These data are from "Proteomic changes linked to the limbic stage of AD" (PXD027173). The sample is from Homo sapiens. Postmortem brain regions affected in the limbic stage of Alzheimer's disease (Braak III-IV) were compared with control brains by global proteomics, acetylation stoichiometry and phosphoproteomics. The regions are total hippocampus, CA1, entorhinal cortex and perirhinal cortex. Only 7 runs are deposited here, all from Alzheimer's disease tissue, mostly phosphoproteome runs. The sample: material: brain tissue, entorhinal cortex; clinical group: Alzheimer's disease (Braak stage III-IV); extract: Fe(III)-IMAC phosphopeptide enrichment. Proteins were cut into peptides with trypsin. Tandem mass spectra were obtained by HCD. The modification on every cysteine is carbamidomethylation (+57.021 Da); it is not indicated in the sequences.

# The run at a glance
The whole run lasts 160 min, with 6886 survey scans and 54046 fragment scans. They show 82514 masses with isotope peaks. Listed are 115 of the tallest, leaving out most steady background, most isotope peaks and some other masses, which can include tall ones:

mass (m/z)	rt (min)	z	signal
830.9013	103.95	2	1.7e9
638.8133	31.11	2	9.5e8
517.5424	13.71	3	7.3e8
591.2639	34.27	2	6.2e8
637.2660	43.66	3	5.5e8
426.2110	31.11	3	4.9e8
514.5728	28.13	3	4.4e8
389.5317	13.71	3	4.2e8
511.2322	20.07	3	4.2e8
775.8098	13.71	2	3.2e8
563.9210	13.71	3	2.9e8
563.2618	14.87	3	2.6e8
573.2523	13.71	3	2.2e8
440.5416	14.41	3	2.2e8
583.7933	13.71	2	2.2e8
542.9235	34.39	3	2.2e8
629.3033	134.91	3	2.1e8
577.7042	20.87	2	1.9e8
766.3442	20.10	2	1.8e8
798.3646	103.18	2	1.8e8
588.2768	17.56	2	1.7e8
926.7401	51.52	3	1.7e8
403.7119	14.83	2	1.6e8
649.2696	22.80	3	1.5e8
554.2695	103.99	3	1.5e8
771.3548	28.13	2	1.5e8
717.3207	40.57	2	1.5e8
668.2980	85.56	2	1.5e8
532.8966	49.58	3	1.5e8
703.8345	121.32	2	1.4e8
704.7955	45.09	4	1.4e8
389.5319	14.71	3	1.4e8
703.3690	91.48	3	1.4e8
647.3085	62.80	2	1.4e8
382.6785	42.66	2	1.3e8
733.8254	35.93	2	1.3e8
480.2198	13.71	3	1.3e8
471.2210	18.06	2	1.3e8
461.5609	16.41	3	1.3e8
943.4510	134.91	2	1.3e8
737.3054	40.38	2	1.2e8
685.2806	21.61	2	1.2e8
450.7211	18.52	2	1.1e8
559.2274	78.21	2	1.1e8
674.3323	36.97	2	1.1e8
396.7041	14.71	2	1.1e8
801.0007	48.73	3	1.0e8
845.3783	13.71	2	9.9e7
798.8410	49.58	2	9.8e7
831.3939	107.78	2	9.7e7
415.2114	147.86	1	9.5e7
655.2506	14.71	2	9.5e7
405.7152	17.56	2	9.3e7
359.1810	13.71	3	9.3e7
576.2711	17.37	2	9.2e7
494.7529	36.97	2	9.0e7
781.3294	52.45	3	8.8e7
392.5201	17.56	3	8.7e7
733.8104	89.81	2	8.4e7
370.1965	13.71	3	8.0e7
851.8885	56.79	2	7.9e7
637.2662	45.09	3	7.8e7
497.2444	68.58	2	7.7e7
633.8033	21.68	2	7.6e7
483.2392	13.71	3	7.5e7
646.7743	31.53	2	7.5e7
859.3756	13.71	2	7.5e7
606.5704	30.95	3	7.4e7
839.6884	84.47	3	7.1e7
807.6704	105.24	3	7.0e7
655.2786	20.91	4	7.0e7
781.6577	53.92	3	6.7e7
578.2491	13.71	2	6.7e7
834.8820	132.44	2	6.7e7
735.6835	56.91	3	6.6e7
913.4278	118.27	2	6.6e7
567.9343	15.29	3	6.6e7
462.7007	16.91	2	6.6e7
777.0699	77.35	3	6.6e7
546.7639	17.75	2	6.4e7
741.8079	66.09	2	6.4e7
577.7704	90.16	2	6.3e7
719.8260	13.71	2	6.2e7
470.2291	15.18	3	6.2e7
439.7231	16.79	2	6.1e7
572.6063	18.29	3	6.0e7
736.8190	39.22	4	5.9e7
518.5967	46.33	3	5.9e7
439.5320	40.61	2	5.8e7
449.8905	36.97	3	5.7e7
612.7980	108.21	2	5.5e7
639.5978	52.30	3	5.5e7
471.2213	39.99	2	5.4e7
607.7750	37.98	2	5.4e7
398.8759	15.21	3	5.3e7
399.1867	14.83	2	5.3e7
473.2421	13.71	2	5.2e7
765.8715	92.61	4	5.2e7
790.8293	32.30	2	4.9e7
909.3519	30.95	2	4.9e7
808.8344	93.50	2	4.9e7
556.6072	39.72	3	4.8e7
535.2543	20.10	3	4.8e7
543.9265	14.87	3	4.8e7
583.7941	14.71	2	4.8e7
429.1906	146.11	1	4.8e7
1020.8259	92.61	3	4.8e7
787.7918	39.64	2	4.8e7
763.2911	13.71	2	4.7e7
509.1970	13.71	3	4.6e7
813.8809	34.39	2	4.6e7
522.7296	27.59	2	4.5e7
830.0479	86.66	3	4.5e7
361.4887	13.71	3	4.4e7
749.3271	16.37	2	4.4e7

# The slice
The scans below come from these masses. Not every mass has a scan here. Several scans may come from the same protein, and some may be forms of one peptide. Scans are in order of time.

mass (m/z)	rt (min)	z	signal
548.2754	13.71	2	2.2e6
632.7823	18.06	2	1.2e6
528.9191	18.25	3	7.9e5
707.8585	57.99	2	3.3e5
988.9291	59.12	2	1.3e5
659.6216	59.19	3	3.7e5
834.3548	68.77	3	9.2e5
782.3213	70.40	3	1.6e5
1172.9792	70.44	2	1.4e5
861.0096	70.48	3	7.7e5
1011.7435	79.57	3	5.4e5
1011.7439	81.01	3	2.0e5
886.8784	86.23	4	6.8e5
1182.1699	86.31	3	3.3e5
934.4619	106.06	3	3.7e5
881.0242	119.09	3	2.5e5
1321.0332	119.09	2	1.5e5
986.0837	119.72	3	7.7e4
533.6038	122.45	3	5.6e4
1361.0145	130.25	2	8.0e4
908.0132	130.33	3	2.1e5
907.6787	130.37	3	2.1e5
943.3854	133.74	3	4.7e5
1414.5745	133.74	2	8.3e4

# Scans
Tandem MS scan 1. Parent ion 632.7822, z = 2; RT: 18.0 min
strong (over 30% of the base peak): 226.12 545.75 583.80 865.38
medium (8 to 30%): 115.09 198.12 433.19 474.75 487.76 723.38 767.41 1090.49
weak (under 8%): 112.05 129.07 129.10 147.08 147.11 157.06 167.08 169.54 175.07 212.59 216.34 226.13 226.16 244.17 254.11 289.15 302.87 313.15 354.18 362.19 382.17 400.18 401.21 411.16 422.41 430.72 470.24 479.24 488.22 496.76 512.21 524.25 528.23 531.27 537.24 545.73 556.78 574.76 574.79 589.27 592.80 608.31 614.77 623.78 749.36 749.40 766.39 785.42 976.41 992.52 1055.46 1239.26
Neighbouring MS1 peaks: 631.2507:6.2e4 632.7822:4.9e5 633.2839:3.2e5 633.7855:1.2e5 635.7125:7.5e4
Hits:
- SSPQPQQTS(ph)PK | high, 98%
Protein: Protein piccolo (PCLO, Q9Y6V0)
Peak assignments: 865.38 -> y_7, 226.12 -> internal-PQ, 545.75 -> y_9(2+), 583.80 -> prec-98(2+), 198.12 -> internal-PQ-28, 767.41 -> y_7-98, 433.19 -> y_7(2+), 1090.49 -> y_9, 537.24 -> y_9-17(2+), 496.76 -> y_9-98(2+), 244.17 -> y_2, 175.07 -> b_2, 147.08 -> a_2, 976.41 -> y_8-17, 400.18 -> b_4, 129.10 -> y_1-18, 254.11 -> b_3-18, 488.22 -> y_8-18(2+), 382.17 -> b_4-18, 354.18 -> internal-QPQ, 512.21 -> y_4, 411.16 -> y_3, 589.27 -> y_10(2+), 623.78 -> prec-18(2+), 157.06 -> b_2-18, 992.52 -> y_9-98, 313.15 -> internal-SPQ, 226.16 -> y_2-18, 147.11 -> y_1

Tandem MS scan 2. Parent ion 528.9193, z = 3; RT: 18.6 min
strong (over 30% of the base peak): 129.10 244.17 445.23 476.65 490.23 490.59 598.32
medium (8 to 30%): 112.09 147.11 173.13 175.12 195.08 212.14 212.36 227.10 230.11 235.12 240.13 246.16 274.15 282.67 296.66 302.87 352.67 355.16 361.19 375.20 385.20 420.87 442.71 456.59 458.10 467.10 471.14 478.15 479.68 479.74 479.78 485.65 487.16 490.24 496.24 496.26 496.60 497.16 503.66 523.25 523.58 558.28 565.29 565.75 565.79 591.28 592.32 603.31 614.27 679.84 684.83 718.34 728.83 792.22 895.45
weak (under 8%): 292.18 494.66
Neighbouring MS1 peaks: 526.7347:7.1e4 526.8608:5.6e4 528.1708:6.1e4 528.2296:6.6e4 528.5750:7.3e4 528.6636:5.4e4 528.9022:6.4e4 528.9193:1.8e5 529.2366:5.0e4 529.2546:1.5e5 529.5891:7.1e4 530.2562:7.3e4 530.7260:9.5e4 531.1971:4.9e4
Hits:
- KTQPHEVS(ph)PEQPK | high, 99%
Protein: Protein piccolo (PCLO, Q9Y6V0)
Peak assignments: 129.10 -> y_1-18, 445.23 -> b_8-98(2+), 598.32 -> y_5, 244.17 -> y_2, 496.60 -> prec-98(3+) 13C, 361.19 -> b_6(2+), 496.26 -> prec-98(3+), 147.11 -> y_1, 614.27 -> y_10(2+), 728.83 -> y_12(2+), 679.84 -> y_12-98(2+), 523.58 -> prec-17(3+) 13C, 212.14 -> b_2-18, 565.29 -> y_10-98(2+), 592.32 -> b_5, 296.66 -> b_5(2+), 352.67 -> b_6-17(2+), 355.16 -> internal-PEQ, 523.25 -> prec-17(3+), 565.75 -> y_9(2+), 895.45 -> y_8-98, 558.28 -> b_10-98(2+)

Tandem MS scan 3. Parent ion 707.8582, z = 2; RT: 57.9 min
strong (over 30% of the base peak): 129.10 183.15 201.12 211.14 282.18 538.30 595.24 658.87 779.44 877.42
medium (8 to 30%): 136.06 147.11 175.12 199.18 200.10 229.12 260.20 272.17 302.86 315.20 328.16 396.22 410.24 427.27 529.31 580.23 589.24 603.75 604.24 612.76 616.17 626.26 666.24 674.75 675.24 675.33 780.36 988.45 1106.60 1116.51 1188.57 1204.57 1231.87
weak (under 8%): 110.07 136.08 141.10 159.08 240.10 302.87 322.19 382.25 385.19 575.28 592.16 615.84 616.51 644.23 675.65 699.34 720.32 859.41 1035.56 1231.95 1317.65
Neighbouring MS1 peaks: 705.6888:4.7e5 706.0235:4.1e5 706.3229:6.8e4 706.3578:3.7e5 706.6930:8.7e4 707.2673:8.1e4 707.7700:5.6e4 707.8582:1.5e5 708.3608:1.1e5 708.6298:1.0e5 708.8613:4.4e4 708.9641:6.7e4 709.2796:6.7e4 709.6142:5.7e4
Hits:
- PLAQQPGLQS(ph)PAK | high, 99%
Protein: Protein piccolo (PCLO, Q9Y6V0)
Peak assignments: 877.42 -> y_8, 779.44 -> y_8-98, 658.87 -> prec-98(2+), 183.15 -> a_2, 211.14 -> b_2, 201.12 -> y_2-17, 538.30 -> b_5, 129.10 -> y_1-18, 282.18 -> b_3, 1204.57 -> y_11, 1106.60 -> y_11-98, 315.20 -> y_3, 410.24 -> b_4, 988.45 -> y_9-17, 1116.51 -> y_10-17, 200.10 -> internal-AQ, 780.36 -> y_7, 328.16 -> internal-AQQ, 147.11 -> y_1, 396.22 -> internal-QPGL, 1035.56 -> y_10-98, 1317.65 -> y_12, 382.25 -> a_4, 859.41 -> y_8-18, 699.34 -> prec-17(2+)

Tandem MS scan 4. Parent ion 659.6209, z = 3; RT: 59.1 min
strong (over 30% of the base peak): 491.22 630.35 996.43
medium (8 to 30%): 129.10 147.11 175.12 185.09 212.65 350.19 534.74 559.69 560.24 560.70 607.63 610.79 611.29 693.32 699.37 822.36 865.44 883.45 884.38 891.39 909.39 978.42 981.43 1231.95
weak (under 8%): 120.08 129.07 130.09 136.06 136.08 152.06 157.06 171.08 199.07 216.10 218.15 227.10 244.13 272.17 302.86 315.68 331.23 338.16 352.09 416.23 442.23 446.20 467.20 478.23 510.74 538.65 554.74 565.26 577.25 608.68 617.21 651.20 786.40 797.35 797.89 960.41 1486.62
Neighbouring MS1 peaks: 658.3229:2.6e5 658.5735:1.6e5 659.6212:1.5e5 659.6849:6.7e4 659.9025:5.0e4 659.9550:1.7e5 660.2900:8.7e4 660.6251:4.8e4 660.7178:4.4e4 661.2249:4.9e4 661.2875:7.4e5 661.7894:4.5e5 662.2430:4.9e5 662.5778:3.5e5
Hits:
- KDSFSQESSPSS(ph)PSDLAK | high, 99%
Protein: Protein piccolo (PCLO, Q9Y6V0)
Peak assignments: 491.22 -> y_9(2+), 630.35 -> y_6, 996.43 -> b_9, 981.43 -> y_9, 129.10 -> y_1-18, 822.36 -> b_7, 350.19 -> y_7-98(2+), 693.32 -> b_6, 147.11 -> y_1, 699.37 -> y_7-98, 534.74 -> y_10(2+), 884.38 -> y_8, 978.42 -> b_9-18, 891.39 -> b_8-18, 185.09 -> internal-SP, 909.39 -> b_8, 883.45 -> y_9-98, 218.15 -> y_2, 478.23 -> b_4, 446.20 -> b_8-18(2+), 130.09 -> y_1-17, 120.08 -> imm F, 565.26 -> b_5, 786.40 -> y_8-98, 442.23 -> y_9-98(2+), 216.10 -> internal-SQ, 331.23 -> y_3, 352.09 -> internal-PSS(ph), 797.35 -> y_7, 315.68 -> y_6(2+), 338.16 -> b_6-18(2+), 244.13 -> b_2, 651.20 -> internal-PSS(ph)PSD, 227.10 -> b_2-17

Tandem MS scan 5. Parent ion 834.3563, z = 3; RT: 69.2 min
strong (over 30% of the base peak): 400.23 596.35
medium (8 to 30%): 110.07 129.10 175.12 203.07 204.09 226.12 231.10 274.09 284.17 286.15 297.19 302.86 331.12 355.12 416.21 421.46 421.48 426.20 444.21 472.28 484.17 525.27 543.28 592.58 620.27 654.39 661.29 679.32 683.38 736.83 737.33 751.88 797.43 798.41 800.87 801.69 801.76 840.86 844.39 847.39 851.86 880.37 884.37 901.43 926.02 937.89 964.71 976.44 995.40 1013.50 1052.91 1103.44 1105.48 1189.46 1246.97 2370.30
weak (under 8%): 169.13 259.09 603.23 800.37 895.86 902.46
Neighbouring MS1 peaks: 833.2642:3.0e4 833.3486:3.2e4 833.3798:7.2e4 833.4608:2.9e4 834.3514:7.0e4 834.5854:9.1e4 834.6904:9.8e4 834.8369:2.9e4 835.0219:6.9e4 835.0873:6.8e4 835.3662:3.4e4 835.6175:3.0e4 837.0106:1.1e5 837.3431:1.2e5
Hits:
- REPYDSVEESS(ph)ESENSPVPQR | low, 50%
- REPYDSVEES(ph)SESENSPVPQR | low, 45%
Protein: Protein piccolo (PCLO, Q9Y6V0)
Peak assignments under the best match: 400.23 -> y_3, 596.35 -> y_5, 801.69 -> prec-98(3+), 175.12 -> y_1, 976.44 -> b_8, 1105.48 -> b_9, 847.39 -> b_7, 683.38 -> y_6, 797.43 -> y_7, 331.12 -> internal-SEN, 1013.50 -> y_9, 286.15 -> b_2, 661.29 -> b_5

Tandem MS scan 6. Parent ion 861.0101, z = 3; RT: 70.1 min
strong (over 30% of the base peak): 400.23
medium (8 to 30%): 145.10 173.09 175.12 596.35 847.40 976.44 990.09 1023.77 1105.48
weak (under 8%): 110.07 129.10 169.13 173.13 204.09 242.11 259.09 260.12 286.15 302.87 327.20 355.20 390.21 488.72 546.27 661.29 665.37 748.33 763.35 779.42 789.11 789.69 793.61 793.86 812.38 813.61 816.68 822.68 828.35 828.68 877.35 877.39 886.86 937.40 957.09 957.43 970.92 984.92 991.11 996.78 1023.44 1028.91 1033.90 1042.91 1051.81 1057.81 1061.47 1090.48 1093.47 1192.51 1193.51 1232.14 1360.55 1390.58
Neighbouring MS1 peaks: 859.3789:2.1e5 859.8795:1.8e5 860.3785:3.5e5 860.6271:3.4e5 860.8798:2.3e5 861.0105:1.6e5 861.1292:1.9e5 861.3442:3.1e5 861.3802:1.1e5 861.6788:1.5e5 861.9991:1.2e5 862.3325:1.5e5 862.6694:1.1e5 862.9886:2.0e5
Hits:
- REPYDSVEESS(ph)ESENS(ph)PVPQR | fairly high, 90%
Protein: Protein piccolo (PCLO, Q9Y6V0)
Peak assignments: 400.23 -> y_3, 847.40 -> b_7, 1105.48 -> b_9, 976.44 -> b_8, 596.35 -> y_5, 175.12 -> y_1, 661.29 -> b_5, 286.15 -> b_2, 748.33 -> b_6, 828.68 -> prec-98(3+) 13C, 259.09 -> internal-EE, 1093.47 -> y_9, 763.35 -> y_6, 665.37 -> y_6-98, 877.39 -> y_7, 488.72 -> b_8(2+), 1193.51 -> b_10 13C, 779.42 -> y_7-98, 1192.51 -> b_10, 546.27 -> b_4, 1390.58 -> b_12-98, 390.21 -> y_7-98(2+), 828.35 -> prec-98(3+)

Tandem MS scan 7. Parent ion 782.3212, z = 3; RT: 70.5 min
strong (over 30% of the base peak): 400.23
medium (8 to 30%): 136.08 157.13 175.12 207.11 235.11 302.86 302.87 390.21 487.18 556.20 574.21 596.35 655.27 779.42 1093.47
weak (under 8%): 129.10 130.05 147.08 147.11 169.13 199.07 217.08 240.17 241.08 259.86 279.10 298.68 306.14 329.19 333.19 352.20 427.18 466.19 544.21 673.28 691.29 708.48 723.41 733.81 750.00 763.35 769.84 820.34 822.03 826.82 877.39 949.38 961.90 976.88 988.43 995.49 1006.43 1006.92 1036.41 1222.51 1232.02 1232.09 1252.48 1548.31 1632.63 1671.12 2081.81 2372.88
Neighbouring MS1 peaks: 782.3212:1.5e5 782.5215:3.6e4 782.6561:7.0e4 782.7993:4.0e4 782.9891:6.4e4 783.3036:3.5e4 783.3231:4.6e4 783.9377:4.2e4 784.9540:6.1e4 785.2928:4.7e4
Relative to scan 6, this peptide measures about 236.07 Da lighter. Shared peaks include scan 6's y_1, y_3, y_5, y_6, y_7 and y_9.
Hits:
- EPYDSVEESSESENS(ph)PVPQR | high, 99%
Protein: Protein piccolo (PCLO, Q9Y6V0)
Peak assignments: 400.23 -> y_3, 596.35 -> y_5, 655.27 -> y_11(2+), 175.12 -> y_1, 136.08 -> imm Y, 487.18 -> b_4-18, 779.42 -> y_7-98, 390.21 -> y_7-98(2+), 574.21 -> b_5-18, 1093.47 -> y_9, 949.38 -> b_8, 199.07 -> internal-ES-18, 820.34 -> b_7, 279.10 -> internal-YD, 877.39 -> y_7, 217.08 -> internal-ES, 995.49 -> y_9-98, 1252.48 -> b_11, 988.43 -> y_8-18, 763.35 -> y_6, 691.29 -> b_6, 1036.41 -> b_9, 673.28 -> b_6-18, 1006.43 -> y_8, 1222.51 -> y_10, 298.68 -> y_5(2+), 333.19 -> y_6-98(2+)

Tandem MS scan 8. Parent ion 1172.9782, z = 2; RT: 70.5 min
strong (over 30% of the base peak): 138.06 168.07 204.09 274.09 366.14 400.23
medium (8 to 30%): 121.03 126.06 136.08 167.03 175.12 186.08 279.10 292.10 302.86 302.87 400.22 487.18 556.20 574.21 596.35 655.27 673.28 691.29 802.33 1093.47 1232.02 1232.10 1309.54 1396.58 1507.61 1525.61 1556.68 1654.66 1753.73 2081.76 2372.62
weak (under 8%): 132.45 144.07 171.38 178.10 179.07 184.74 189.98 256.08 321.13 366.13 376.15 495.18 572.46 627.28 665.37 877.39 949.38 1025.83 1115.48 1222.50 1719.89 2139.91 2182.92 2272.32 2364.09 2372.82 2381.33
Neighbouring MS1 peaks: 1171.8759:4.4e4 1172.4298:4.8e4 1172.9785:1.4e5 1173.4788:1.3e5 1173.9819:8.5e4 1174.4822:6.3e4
Same neutral mass as scan 7, in a different charge state and at about the same time. The peaks in common include scan 7's b_8, y_1, y_3, y_5, y_7, y_9, y_10 and y_11(2+).
Hits:
- EPYDSVEESSESENS(ph)PVPQR | high, 99%
Protein: Protein piccolo (PCLO, Q9Y6V0)
Peak assignments: 400.23 -> y_3, 596.35 -> y_5, 1396.58 -> y_12, 574.21 -> b_5-18, 487.18 -> b_4-18, 1654.66 -> y_14, 655.27 -> y_11(2+), 673.28 -> b_6-18, 802.33 -> b_7-18, 175.12 -> y_1, 1093.47 -> y_9, 1309.54 -> y_11, 1507.61 -> y_13-18, 136.08 -> imm Y, 1525.61 -> y_13, 691.29 -> b_6, 1753.73 -> y_15, 1556.68 -> y_14-98, 877.39 -> y_7, 366.13 -> internal-YDS, 1222.50 -> y_10, 376.15 -> internal-PYD, 949.38 -> b_8, 665.37 -> y_6-98

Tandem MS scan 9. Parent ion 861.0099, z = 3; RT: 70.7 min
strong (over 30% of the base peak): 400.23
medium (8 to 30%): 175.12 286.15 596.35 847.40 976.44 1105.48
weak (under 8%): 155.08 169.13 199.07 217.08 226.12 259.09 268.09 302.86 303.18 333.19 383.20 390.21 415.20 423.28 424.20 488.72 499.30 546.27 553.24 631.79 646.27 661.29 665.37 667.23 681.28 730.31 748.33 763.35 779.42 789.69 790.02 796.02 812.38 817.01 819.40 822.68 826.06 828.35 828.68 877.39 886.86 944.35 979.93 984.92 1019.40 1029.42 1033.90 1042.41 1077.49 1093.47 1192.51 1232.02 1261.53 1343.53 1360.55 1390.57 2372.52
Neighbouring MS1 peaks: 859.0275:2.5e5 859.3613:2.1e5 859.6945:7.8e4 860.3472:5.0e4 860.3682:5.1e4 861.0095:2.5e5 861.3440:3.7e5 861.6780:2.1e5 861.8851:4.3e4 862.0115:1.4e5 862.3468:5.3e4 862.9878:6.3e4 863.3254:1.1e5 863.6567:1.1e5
Same precursor as scan 6. The peaks in common include scan 6's b_9, b_10, y_1, y_3, y_5, y_6, y_7 and y_9.
Hits:
- REPYDSVEESS(ph)ESENS(ph)PVPQR | fairly high, 95%
Protein: Protein piccolo (PCLO, Q9Y6V0)
Peak assignments: 400.23 -> y_3, 1105.48 -> b_9, 847.40 -> b_7, 596.35 -> y_5, 976.44 -> b_8, 175.12 -> y_1, 286.15 -> b_2, 661.29 -> b_5, 828.68 -> prec-98(3+) 13C, 748.33 -> b_6, 390.21 -> y_7-98(2+), 779.42 -> y_7-98, 763.35 -> y_6, 259.09 -> internal-EE, 1093.47 -> y_9, 1192.51 -> b_10, 877.39 -> y_7, 383.20 -> b_3, 665.37 -> y_6-98, 488.72 -> b_8(2+), 546.27 -> b_4, 424.20 -> b_7(2+), 828.35 -> prec-98(3+), 1390.57 -> b_12-98, 415.20 -> b_7-18(2+), 1261.53 -> b_11-98, 730.31 -> b_6-18, 303.18 -> y_2, 646.27 -> y_11-98(2+), 553.24 -> b_9(2+), 1077.49 -> a_9, 199.07 -> internal-ES-18, 226.12 -> internal-PQ, 1042.41 -> b_18-98(2+), 819.40 -> a_7, 333.19 -> y_6-98(2+), 217.08 -> internal-ES, 499.30 -> y_4, 944.35 -> b_16-98(2+)

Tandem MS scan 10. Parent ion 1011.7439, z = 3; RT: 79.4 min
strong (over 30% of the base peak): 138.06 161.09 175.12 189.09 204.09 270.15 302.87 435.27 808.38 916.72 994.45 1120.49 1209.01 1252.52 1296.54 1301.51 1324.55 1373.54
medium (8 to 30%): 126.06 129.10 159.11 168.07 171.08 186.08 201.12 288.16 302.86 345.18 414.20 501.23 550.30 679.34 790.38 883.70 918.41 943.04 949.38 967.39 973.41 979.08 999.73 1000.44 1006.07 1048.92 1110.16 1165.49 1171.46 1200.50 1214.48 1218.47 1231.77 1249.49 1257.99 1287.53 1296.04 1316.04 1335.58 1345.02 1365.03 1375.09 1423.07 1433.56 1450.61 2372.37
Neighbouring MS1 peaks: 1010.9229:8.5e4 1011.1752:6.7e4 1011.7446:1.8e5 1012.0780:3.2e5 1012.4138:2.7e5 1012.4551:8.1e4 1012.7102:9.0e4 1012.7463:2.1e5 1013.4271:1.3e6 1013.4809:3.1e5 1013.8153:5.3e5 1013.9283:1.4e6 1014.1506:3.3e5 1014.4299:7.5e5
Hits:
- TSVGSSSSDEYKQEDSQGS(ph)GEEEDFIR | high, 99%
Protein: Protein piccolo (PCLO, Q9Y6V0)
Peak assignments: 1324.55 -> y_24-98(2+), 270.15 -> b_3-18, 189.09 -> b_2, 1120.49 -> y_10-98, 1296.54 -> y_23-98(2+) 13C, 1209.01 -> y_21-98(2+), 161.09 -> a_2, 175.12 -> y_1, 435.27 -> y_3, 808.38 -> y_6, 1252.52 -> y_22-98(2+), 1301.51 -> y_22(2+), 994.45 -> y_8, 171.08 -> b_2-18, 1257.99 -> y_21(2+), 1365.03 -> y_24-17(2+), 345.18 -> b_4, 1345.02 -> y_23(2+), 918.41 -> y_16-98(2+), 1006.07 -> prec-17(3+), 679.34 -> y_5, 967.39 -> y_16(2+), 1165.49 -> y_20-98(2+), 1296.04 -> y_23-98(2+), 979.08 -> prec-98(3+), 550.30 -> y_4, 1214.48 -> y_20(2+), 1335.58 -> y_12-98, 1433.56 -> y_12, 1423.07 -> y_25(2+), 1450.61 -> y_13-98, 1048.92 -> y_17(2+), 501.23 -> b_6-18, 1218.47 -> y_10, 288.16 -> b_3, 414.20 -> b_5-18

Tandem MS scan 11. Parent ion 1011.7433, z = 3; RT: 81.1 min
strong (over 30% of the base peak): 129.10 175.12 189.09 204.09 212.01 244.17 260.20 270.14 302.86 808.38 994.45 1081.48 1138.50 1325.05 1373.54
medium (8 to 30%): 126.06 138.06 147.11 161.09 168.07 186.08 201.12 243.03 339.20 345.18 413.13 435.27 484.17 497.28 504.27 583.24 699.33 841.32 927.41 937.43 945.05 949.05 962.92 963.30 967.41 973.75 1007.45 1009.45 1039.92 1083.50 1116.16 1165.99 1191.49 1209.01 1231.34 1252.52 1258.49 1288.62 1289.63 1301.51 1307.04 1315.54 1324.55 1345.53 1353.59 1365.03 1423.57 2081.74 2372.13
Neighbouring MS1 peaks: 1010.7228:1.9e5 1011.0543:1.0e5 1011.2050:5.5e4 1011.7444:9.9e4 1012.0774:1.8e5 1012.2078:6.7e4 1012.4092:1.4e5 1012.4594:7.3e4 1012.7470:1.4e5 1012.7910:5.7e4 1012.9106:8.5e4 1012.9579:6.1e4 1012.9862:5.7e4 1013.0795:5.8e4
Same precursor as scan 10, but 2 min later. A modification may sit on another residue here, which would move the fragments between the two sites. Shared peaks include scan 10's b_2, b_4, y_1, y_3, y_6, y_8 and y_22(2+).
Hits:
- TSVGSSSS(ph)DEYKQEDSQGSGEEEDFIR | low, 60%
- TSVGSSS(ph)SDEYKQEDSQGSGEEEDFIR | very low, 35%
Protein: Protein piccolo (PCLO, Q9Y6V0)
Peak assignments under the best match: 1138.50 -> y_10, 270.14 -> b_3-18, 189.09 -> b_2, 994.45 -> y_8, 1081.48 -> y_9, 175.12 -> y_1, 808.38 -> y_6, 1353.59 -> y_12, 161.09 -> a_2, 435.27 -> y_3, 927.41 -> y_16(2+), 1365.03 -> y_24-17(2+), 1301.51 -> y_22(2+), 949.05 -> y_25(3+), 1252.52 -> y_22-98(2+), 937.43 -> y_7, 1209.01 -> y_21-98(2+), 345.18 -> b_4

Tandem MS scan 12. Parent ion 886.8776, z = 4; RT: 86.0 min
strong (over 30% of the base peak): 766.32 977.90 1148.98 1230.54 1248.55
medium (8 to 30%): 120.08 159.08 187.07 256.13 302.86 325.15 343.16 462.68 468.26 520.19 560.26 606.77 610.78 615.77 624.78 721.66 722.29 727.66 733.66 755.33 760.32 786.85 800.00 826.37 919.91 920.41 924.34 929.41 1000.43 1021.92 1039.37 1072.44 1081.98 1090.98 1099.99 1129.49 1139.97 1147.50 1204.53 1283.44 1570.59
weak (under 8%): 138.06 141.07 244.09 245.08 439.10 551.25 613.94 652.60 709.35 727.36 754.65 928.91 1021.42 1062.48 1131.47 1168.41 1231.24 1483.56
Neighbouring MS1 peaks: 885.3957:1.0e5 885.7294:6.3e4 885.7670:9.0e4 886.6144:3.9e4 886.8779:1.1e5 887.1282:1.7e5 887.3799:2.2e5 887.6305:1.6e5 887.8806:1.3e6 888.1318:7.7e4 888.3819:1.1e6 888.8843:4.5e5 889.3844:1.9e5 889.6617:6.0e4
Hits:
- GEGSSSLHASSFTPGTSPTSVSSLDEDSDSS(ph)PSHK | medium, 75%
- GEGSSSLHASSFTPGTSPTSVSSLDEDSDS(ph)SPSHK | very low, 20%
Protein: Protein piccolo (PCLO, Q9Y6V0)
Peak assignments under the best match: 1148.98 -> y_22(2+), 1248.55 -> b_13, 766.32 -> y_22(3+), 977.90 -> y_18(2+), 1230.54 -> b_13-18, 1099.99 -> y_22-98(2+), 187.07 -> b_2, 1147.50 -> b_12, 120.08 -> imm F, 468.26 -> y_4, 624.78 -> b_13(2+), 1139.97 -> y_22-18(2+), 159.08 -> a_2, 1039.37 -> y_9, 924.34 -> y_8, 1000.43 -> b_11, 615.77 -> b_13-18(2+), 256.13 -> internal-TPG, 800.00 -> y_23(3+), 929.41 -> b_20-18(2+), 343.16 -> internal-PGTS, 826.37 -> b_9, 1021.92 -> y_19(2+) 13C, 462.68 -> y_8(2+), 755.33 -> b_8, 786.85 -> b_17-18(2+), 1570.59 -> y_14, 1283.44 -> y_11, 722.29 -> y_6, 520.19 -> y_9(2+), 1129.49 -> b_12-18, 928.91 -> y_18-98(2+), 1483.56 -> y_13, 1021.42 -> y_19(2+), 1168.41 -> y_10, 245.08 -> internal-DE, 244.09 -> b_3

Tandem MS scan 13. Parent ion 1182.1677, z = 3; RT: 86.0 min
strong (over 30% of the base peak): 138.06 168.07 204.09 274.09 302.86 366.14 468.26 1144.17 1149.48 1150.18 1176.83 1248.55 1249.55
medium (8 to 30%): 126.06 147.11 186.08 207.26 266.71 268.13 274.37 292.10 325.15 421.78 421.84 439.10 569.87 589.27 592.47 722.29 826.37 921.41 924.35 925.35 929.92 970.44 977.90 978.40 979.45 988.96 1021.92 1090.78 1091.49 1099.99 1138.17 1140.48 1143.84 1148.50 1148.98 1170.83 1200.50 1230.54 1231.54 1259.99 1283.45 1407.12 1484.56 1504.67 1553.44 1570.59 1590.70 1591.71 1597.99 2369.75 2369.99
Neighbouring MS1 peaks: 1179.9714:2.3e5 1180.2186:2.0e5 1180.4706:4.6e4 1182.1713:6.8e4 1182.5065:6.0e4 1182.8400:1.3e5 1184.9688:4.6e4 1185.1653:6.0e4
Hits:
- GEGSSSLHASSFTPGTSPTSVSSLDEDSDSS(ph)PSHK | medium, 75%
- GEGSSSLHASSFTPGTSPTSVSSLDEDSDS(ph)SPSHK | very low, 15%
Protein: Protein piccolo (PCLO, Q9Y6V0)
Peak assignments under the best match: 1249.55 -> b_13 13C, 1248.55 -> b_13, 468.26 -> y_4, 1570.59 -> y_14, 1591.71 -> b_17 13C, 826.37 -> b_9, 1231.54 -> b_13-18 13C, 1148.98 -> y_22(2+), 978.40 -> y_18(2+) 13C, 1099.99 -> y_22-98(2+), 1283.45 -> y_11, 147.11 -> y_1, 1230.54 -> b_13-18, 722.29 -> y_6, 977.90 -> y_18(2+), 1590.70 -> b_17, 925.35 -> y_8 13C, 924.35 -> y_8

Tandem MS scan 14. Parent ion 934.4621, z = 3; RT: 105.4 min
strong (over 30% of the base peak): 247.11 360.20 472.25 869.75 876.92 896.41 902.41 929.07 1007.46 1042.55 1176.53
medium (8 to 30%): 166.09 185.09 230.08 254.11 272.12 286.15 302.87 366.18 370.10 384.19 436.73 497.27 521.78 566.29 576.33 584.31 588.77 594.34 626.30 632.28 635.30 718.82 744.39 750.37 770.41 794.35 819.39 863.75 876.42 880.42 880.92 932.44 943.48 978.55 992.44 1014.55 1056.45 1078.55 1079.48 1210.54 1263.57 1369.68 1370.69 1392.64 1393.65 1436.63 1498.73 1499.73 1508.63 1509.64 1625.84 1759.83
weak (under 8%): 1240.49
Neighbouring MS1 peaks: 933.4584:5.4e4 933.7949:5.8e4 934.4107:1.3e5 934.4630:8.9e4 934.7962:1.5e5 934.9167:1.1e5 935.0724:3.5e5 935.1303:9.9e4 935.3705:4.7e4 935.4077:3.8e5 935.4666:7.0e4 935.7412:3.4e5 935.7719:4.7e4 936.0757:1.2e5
Hits:
- RERPKTPPSNLSPIEDAS(ph)PTEELR via the M+2 peak | very low, 30%
Protein: Protein piccolo (PCLO, Q9Y6V0), if the peptide is right
Peak assignments: 1007.46 -> y_18-18(2+), 744.39 -> y_6, 1078.55 -> b_20-98(2+), 286.15 -> b_2, 718.82 -> y_12(2+), 1436.63 -> y_12

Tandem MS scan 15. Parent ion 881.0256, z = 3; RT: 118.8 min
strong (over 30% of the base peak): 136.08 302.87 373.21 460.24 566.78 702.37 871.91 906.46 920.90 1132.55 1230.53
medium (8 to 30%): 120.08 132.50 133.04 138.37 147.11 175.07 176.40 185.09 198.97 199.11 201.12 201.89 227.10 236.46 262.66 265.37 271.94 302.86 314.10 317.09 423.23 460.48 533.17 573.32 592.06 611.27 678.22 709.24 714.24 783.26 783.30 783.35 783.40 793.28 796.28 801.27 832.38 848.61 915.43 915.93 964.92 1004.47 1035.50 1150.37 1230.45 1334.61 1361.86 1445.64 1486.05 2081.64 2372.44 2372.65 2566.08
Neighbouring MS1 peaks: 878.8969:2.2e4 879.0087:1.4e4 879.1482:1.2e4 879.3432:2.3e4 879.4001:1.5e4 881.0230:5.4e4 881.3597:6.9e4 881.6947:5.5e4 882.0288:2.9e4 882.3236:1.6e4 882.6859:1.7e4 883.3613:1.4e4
Hits:
- SSCSEYSPSIES(ph)DPEGFEISPEK | low, 55%
- SSCSEYSPS(ph)IESDPEGFEISPEK | low, 40%
Protein: Protein piccolo (PCLO, Q9Y6V0)
Peak assignments under the best match: 460.24 -> y_4, 1132.55 -> y_10, 373.21 -> y_3, 566.78 -> y_10(2+), 871.91 -> y_16-98(2+), 906.46 -> y_8, 702.37 -> y_6, 920.90 -> y_16(2+), 136.08 -> imm Y, 133.04 -> imm C(cam), 533.17 -> b_5-18, 1445.64 -> y_13-98, 120.08 -> imm F, 227.10 -> internal-PE, 714.24 -> b_6, 801.27 -> b_7, 147.11 -> y_1, 709.24 -> internal-PSIES(ph)D, 915.93 -> y_17-98(2+) 13C, 573.32 -> y_5, 1035.50 -> y_9, 185.09 -> internal-SP, 317.09 -> b_3-18, 175.07 -> b_2, 783.26 -> b_7-18, 199.11 -> internal-PE-28, 201.12 -> internal-SI, 915.43 -> y_17-98(2+)

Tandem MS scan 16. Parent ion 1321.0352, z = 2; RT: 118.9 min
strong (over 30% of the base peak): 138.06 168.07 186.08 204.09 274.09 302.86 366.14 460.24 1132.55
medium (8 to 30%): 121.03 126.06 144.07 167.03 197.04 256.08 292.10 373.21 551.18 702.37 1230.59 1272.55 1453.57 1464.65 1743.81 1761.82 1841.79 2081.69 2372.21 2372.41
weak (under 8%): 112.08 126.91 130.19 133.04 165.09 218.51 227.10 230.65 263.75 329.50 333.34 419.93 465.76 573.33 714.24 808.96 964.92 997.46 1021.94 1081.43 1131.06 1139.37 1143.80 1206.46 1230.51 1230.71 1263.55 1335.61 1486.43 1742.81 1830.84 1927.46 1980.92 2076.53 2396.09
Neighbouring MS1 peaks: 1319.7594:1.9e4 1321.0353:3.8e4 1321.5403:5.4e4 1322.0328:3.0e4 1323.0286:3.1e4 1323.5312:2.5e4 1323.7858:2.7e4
Hits:
- SSCSEYSPSIES(ph)DPEGFEISPEK | low, 50%
- SSCSEYS(ph)PSIESDPEGFEISPEK | very low, 30%
- SSCSEYSPS(ph)IESDPEGFEISPEK | very low, 10%
Protein: Protein piccolo (PCLO, Q9Y6V0)
Peak assignments under the best match: 460.24 -> y_4, 1132.55 -> y_10, 373.21 -> y_3, 1743.81 -> y_16-98 13C, 702.37 -> y_6, 551.18 -> b_5, 573.33 -> y_5, 1742.81 -> y_16-98, 133.04 -> imm C(cam), 714.24 -> b_6

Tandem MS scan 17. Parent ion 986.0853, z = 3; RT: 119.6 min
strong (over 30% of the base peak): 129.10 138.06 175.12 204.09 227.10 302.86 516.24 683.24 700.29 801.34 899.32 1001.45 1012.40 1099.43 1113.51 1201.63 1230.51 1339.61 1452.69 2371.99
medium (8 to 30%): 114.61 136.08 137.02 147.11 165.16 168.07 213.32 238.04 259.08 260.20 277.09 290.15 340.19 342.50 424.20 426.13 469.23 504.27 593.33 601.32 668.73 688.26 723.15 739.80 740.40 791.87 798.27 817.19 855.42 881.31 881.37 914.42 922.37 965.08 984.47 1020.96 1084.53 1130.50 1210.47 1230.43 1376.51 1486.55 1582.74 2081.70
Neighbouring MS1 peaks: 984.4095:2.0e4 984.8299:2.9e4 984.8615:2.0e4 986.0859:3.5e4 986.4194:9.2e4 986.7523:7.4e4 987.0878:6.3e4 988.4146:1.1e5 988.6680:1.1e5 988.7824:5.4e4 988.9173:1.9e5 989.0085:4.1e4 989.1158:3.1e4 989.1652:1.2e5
Hits:
- KTSLYFDEEPELEM(ox)ESLTDS(ph)PEDR | high, 99%
Protein: Protein piccolo (PCLO, Q9Y6V0)
Peak assignments: 899.32 -> y_7, 516.24 -> y_4, 1113.51 -> b_9, 1339.61 -> b_11, 801.34 -> y_7-98, 175.12 -> y_1, 227.10 -> internal-EP, 700.29 -> y_6-98, 1099.43 -> y_9, 1012.40 -> y_8, 1001.45 -> y_9-98, 1452.69 -> b_12, 683.24 -> y_5, 740.40 -> b_6, 277.09 -> internal-EM(ox), 914.42 -> y_8-98, 593.33 -> b_5, 922.37 -> y_15(2+), 290.15 -> y_2, 881.31 -> y_7-18, 855.42 -> b_7, 1020.96 -> b_17-17(2+), 1210.47 -> y_10-18, 340.19 -> internal-PEL, 136.08 -> imm Y, 798.27 -> y_6, 984.47 -> b_8, 469.23 -> internal-EPEL, 688.26 -> y_11(2+), 1486.55 -> y_12-18, 1130.50 -> y_10-98, 259.08 -> internal-EM(ox)-18

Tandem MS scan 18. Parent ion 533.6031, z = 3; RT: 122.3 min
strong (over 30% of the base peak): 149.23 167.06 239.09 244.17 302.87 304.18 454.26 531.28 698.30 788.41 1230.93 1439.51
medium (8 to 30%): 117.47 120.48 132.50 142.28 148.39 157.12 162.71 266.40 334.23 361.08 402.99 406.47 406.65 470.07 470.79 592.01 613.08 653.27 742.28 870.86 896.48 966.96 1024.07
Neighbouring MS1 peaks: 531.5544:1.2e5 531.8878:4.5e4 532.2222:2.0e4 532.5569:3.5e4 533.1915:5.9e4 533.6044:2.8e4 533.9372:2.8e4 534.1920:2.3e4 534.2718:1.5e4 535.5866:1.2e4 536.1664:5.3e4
Hits:
- RFS(ph)LNLGSITDAPK | fairly high, 90%
Protein: Protein piccolo (PCLO, Q9Y6V0)
Peak assignments: 698.30 -> b_5, 244.17 -> y_2, 531.28 -> y_5, 304.18 -> b_2, 788.41 -> y_8

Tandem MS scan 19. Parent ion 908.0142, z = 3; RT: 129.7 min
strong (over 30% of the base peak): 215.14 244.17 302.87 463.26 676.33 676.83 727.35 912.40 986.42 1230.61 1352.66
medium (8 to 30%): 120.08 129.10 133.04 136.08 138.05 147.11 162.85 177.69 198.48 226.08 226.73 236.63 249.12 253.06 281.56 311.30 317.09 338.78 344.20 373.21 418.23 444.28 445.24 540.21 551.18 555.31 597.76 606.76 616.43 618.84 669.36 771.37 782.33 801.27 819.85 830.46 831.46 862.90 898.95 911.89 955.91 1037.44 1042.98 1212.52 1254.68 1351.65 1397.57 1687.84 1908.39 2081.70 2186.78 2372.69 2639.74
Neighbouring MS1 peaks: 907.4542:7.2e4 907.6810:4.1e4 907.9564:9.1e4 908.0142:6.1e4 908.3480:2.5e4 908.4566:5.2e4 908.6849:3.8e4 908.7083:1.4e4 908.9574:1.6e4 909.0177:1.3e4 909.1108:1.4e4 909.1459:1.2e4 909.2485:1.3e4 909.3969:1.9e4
Hits:
- SSCSEYSPSIES(ph)DPEGFEIS(ph)PEK via the M+1 peak | medium, 80%
- SSCSEYSPS(ph)IESDPEGFEIS(ph)PEK via the M+1 peak | very low, 10%
Protein: Protein piccolo (PCLO, Q9Y6V0)
Peak assignments under the best match: 912.40 -> y_16-98(2+) 13C, 986.42 -> y_8, 606.76 -> y_10(2+), 120.08 -> imm F, 911.89 -> y_16-98(2+), 133.04 -> imm C(cam), 373.21 -> y_3, 782.33 -> y_6, 1212.52 -> y_10, 555.31 -> y_5-98, 801.27 -> b_7, 551.18 -> b_5, 136.08 -> imm Y, 540.21 -> y_4, 129.10 -> y_1-18, 147.11 -> y_1, 317.09 -> b_3-18, 597.76 -> y_10-18(2+), 819.85 -> y_14-98(2+)

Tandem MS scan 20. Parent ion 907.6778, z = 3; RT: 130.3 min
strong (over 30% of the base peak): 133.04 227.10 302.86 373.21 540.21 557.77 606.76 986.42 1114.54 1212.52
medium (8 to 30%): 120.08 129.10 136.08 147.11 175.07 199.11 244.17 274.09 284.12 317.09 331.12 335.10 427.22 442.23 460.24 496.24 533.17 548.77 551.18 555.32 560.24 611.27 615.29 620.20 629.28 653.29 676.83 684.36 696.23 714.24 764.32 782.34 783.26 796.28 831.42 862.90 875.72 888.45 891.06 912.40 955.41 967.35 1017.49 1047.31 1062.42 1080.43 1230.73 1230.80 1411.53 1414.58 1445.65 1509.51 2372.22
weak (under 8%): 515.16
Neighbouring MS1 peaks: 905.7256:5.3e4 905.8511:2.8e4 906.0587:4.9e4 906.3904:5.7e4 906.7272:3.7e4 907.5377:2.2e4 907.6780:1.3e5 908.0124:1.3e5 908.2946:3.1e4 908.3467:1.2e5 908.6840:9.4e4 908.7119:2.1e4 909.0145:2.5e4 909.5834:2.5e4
Hits:
- SSCSEYS(ph)PSIESDPEGFEIS(ph)PEK | fairly high, 90%
- SSCSEYSPS(ph)IESDPEGFEIS(ph)PEK | very low, 5%
Protein: Protein piccolo (PCLO, Q9Y6V0)
Peak assignments under the best match: 606.76 -> y_10(2+), 1212.52 -> y_10, 557.77 -> y_10-98(2+), 1114.54 -> y_10-98, 986.42 -> y_8, 227.10 -> internal-PE, 133.04 -> imm C(cam), 373.21 -> y_3, 540.21 -> y_4, 888.45 -> y_8-98, 782.34 -> y_6, 1080.43 -> b_10-98, 442.23 -> y_4-98, 317.09 -> b_3-18, 653.29 -> y_5, 147.11 -> y_1, 533.17 -> b_5-18, 551.18 -> b_5, 335.10 -> b_3, 714.24 -> b_6, 629.28 -> internal-PSIESD, 764.32 -> y_6-18, 783.26 -> b_7-98, 1414.58 -> y_12, 199.11 -> internal-PE-28, 120.08 -> imm F, 284.12 -> internal-PEG, 1411.53 -> b_13-98, 1445.65 -> y_13-98, 696.23 -> b_6-18, 560.24 -> internal-PEGFE, 175.07 -> b_2, 1047.31 -> b_9-18, 831.42 -> y_7-98, 129.10 -> y_1-18, 684.36 -> y_6-98, 555.32 -> y_5-98, 1509.51 -> b_13, 136.08 -> imm Y, 427.22 -> internal-PSIE, 615.29 -> y_11-98(2+), 955.41 -> y_17-98(2+), 967.35 -> b_9-98, 1017.49 -> y_9-98, 515.16 -> internal-YS(ph)PS

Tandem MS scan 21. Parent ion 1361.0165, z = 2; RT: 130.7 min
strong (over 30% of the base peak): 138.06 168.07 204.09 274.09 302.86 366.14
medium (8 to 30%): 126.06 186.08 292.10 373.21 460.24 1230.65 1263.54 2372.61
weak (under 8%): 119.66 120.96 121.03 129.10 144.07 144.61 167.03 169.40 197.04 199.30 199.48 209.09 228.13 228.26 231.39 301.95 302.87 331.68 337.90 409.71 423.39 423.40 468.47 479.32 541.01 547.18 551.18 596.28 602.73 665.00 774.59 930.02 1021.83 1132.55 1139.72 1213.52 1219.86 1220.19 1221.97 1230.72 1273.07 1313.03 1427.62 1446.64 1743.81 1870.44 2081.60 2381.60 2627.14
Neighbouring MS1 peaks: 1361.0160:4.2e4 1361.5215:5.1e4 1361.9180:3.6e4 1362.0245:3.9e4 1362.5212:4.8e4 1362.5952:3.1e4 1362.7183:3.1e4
Hits:
- SSCSEYS(ph)PSIES(ph)DPEGFEISPEK | very low, 30%
- S(ph)SCSEYSPSIES(ph)DPEGFEISPEK | very low, 5%
- SSCSEY(ph)SPSIES(ph)DPEGFEISPEK | very low, 5%
Protein: Protein piccolo (PCLO, Q9Y6V0), if the peptide is right
Peak assignments under the best match: 460.24 -> y_4, 373.21 -> y_3, 1132.55 -> y_10, 551.18 -> b_5, 129.10 -> y_1-18

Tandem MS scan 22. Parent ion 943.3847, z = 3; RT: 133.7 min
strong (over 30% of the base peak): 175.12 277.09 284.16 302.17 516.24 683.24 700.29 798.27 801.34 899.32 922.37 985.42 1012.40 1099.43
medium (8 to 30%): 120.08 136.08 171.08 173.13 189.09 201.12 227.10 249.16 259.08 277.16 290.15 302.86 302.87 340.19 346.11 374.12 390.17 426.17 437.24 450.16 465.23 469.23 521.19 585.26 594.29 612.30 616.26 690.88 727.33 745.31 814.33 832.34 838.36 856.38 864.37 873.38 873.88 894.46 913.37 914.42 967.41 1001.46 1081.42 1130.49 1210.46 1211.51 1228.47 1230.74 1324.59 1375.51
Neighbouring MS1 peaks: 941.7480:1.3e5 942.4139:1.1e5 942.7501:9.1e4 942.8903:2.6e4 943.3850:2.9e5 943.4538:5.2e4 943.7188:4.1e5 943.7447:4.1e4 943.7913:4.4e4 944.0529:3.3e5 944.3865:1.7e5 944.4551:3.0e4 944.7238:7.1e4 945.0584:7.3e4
Compared with scan 17, this peptide measures about 128.10 Da lighter. Shared peaks include that scan's y_2, y_4, y_5, y_6, y_7, y_8, y_9 and y_15(2+). Moved by the same mass: scan 17's b_5 to 465.23 (b_4 here), b_6 to 612.30 (b_5 here), b_7 to 727.33 (b_6 here), b_8 to 856.38 (b_7 here), b_9 to 985.42 (b_8 here).
Hits:
- TSLYFDEEPELEM(ox)ESLTDS(ph)PEDR | high, 99%
Protein: Protein piccolo (PCLO, Q9Y6V0)
Peak assignments: 899.32 -> y_7, 516.24 -> y_4, 284.16 -> b_3-18, 801.34 -> y_7-98, 1099.43 -> y_9, 922.37 -> y_15(2+), 700.29 -> y_6-98, 683.24 -> y_5, 175.12 -> y_1, 302.17 -> b_3, 277.09 -> internal-EM(ox), 798.27 -> y_6, 1012.40 -> y_8, 985.42 -> b_8, 745.31 -> internal-PELEM(ox)E, 1001.46 -> y_9-98, 873.88 -> y_15-98(2+) 13C, 290.15 -> y_2, 967.41 -> b_8-18, 465.23 -> b_4, 189.09 -> b_2, 340.19 -> internal-PEL, 585.26 -> y_5-98, 136.08 -> imm Y, 873.38 -> y_15-98(2+), 469.23 -> internal-EPEL, 914.42 -> y_8-98, 227.10 -> internal-EP, 259.08 -> internal-EM(ox)-18, 437.24 -> a_4, 913.37 -> y_15-18(2+), 727.33 -> b_6, 612.30 -> b_5, 1211.51 -> b_10, 1375.51 -> y_11, 1210.46 -> y_10-18, 1228.47 -> y_10, 249.16 -> internal-LY-28, 374.12 -> internal-DEE, 173.13 -> internal-SL-28, 120.08 -> imm F, 856.38 -> b_7, 594.29 -> b_5-18, 1130.49 -> y_10-98, 616.26 -> internal-PELEM(ox), 838.36 -> b_7-18, 521.19 -> internal-FDEE, 450.16 -> y_7(2+), 426.17 -> internal-YFD, 171.08 -> b_2-18, 277.16 -> internal-LY, 1081.42 -> y_9-18, 201.12 -> internal-SL, 390.17 -> internal-LEM(ox), 1324.59 -> b_11

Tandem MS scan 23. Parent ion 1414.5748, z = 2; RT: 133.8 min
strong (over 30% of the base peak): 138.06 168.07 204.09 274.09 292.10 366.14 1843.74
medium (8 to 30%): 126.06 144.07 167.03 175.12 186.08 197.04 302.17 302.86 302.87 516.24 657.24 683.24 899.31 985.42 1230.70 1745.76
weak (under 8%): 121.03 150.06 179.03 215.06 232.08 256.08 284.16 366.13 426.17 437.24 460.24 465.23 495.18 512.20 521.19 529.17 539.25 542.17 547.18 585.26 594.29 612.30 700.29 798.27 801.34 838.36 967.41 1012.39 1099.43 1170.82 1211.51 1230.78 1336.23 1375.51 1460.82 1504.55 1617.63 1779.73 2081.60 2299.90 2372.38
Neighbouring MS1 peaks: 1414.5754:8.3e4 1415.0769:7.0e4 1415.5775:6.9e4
Same neutral mass as scan 22, in a different charge state and at about the same time. Recurring here: scan 22's y_1, y_4, y_5, y_6, y_7, y_8, y_9 and y_11.
Hits:
- TSLYFDEEPELEM(ox)ESLTDS(ph)PEDR | high, 99%
Protein: Protein piccolo (PCLO, Q9Y6V0)
Peak assignments: 1843.74 -> y_15, 516.24 -> y_4, 1745.76 -> y_15-98, 899.31 -> y_7, 302.17 -> b_3, 985.42 -> b_8, 683.24 -> y_5, 175.12 -> y_1, 1504.55 -> y_12, 1099.43 -> y_9, 284.16 -> b_3-18, 1779.73 -> y_15-64, 967.41 -> b_8-18, 465.23 -> b_4, 1375.51 -> y_11, 1617.63 -> y_13, 437.24 -> a_4, 539.25 -> internal-LYFD, 798.27 -> y_6, 426.17 -> internal-YFD, 700.29 -> y_6-98, 838.36 -> b_7-18, 594.29 -> b_5-18, 521.19 -> internal-FDEE, 612.30 -> b_5, 2299.90 -> y_19-64, 801.34 -> y_7-98, 1012.39 -> y_8, 1211.51 -> b_10, 585.26 -> y_5-98

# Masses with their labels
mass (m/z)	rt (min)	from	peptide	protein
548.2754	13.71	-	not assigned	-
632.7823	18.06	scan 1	SSPQPQQTS(ph)PK	PCLO
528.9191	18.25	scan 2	KTQPHEVS(ph)PEQPK	PCLO
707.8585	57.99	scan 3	PLAQQPGLQS(ph)PAK	PCLO
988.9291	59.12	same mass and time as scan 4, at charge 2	KDSFSQESSPSS(ph)PSDLAK	PCLO
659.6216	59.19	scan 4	KDSFSQESSPSS(ph)PSDLAK	PCLO
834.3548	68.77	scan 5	REPYDSVEESS(ph)ESENSPVPQR (site uncertain)	PCLO
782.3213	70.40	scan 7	EPYDSVEESSESENS(ph)PVPQR	PCLO
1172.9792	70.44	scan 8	EPYDSVEESSESENS(ph)PVPQR	PCLO
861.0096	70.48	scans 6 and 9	REPYDSVEESS(ph)ESENS(ph)PVPQR	PCLO
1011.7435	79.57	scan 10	TSVGSSSSDEYKQEDSQGS(ph)GEEEDFIR	PCLO
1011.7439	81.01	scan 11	TSVGSSSS(ph)DEYKQEDSQGSGEEEDFIR (site uncertain)	PCLO
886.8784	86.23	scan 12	GEGSSSLHASSFTPGTSPTSVSSLDEDSDSS(ph)PSHK (site uncertain)	PCLO
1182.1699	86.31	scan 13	GEGSSSLHASSFTPGTSPTSVSSLDEDSDSS(ph)PSHK (site uncertain)	PCLO
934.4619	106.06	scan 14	RERPKTPPSNLSPIEDAS(ph)PTEELR via the M+2 peak (only a guess)	PCLO, if the peptide is right
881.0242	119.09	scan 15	SSCSEYSPSIES(ph)DPEGFEISPEK (site uncertain)	PCLO
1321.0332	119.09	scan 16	SSCSEYSPSIES(ph)DPEGFEISPEK (site uncertain)	PCLO
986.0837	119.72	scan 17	KTSLYFDEEPELEM(ox)ESLTDS(ph)PEDR	PCLO
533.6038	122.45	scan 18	RFS(ph)LNLGSITDAPK	PCLO
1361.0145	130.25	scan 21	SSCSEYS(ph)PSIES(ph)DPEGFEISPEK (only a guess)	PCLO, if the peptide is right
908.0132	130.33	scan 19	SSCSEYSPSIES(ph)DPEGFEIS(ph)PEK via the M+1 peak (site uncertain)	PCLO
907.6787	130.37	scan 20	SSCSEYS(ph)PSIESDPEGFEIS(ph)PEK (site uncertain)	PCLO
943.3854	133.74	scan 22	TSLYFDEEPELEM(ox)ESLTDS(ph)PEDR	PCLO
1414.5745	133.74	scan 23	TSLYFDEEPELEM(ox)ESLTDS(ph)PEDR	PCLO

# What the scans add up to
- Scans 1, 2, 3, 4, 5, 6, 7, 8, 9, 10, 11, 12, 13, 15, 16, 17, 18, 19, 20, 22 and 23: 12 peptides of Protein piccolo (PCLO, Q9Y6V0). These scans cover residues 420-432, 675-685, 904-917, 1394-1411, 1435-1447, 1507-1527, 1531-1557, 1688-1711, 1714-1748 and 1854-1876 of its 5142 residues. Scans 14 and 21 may belong here too.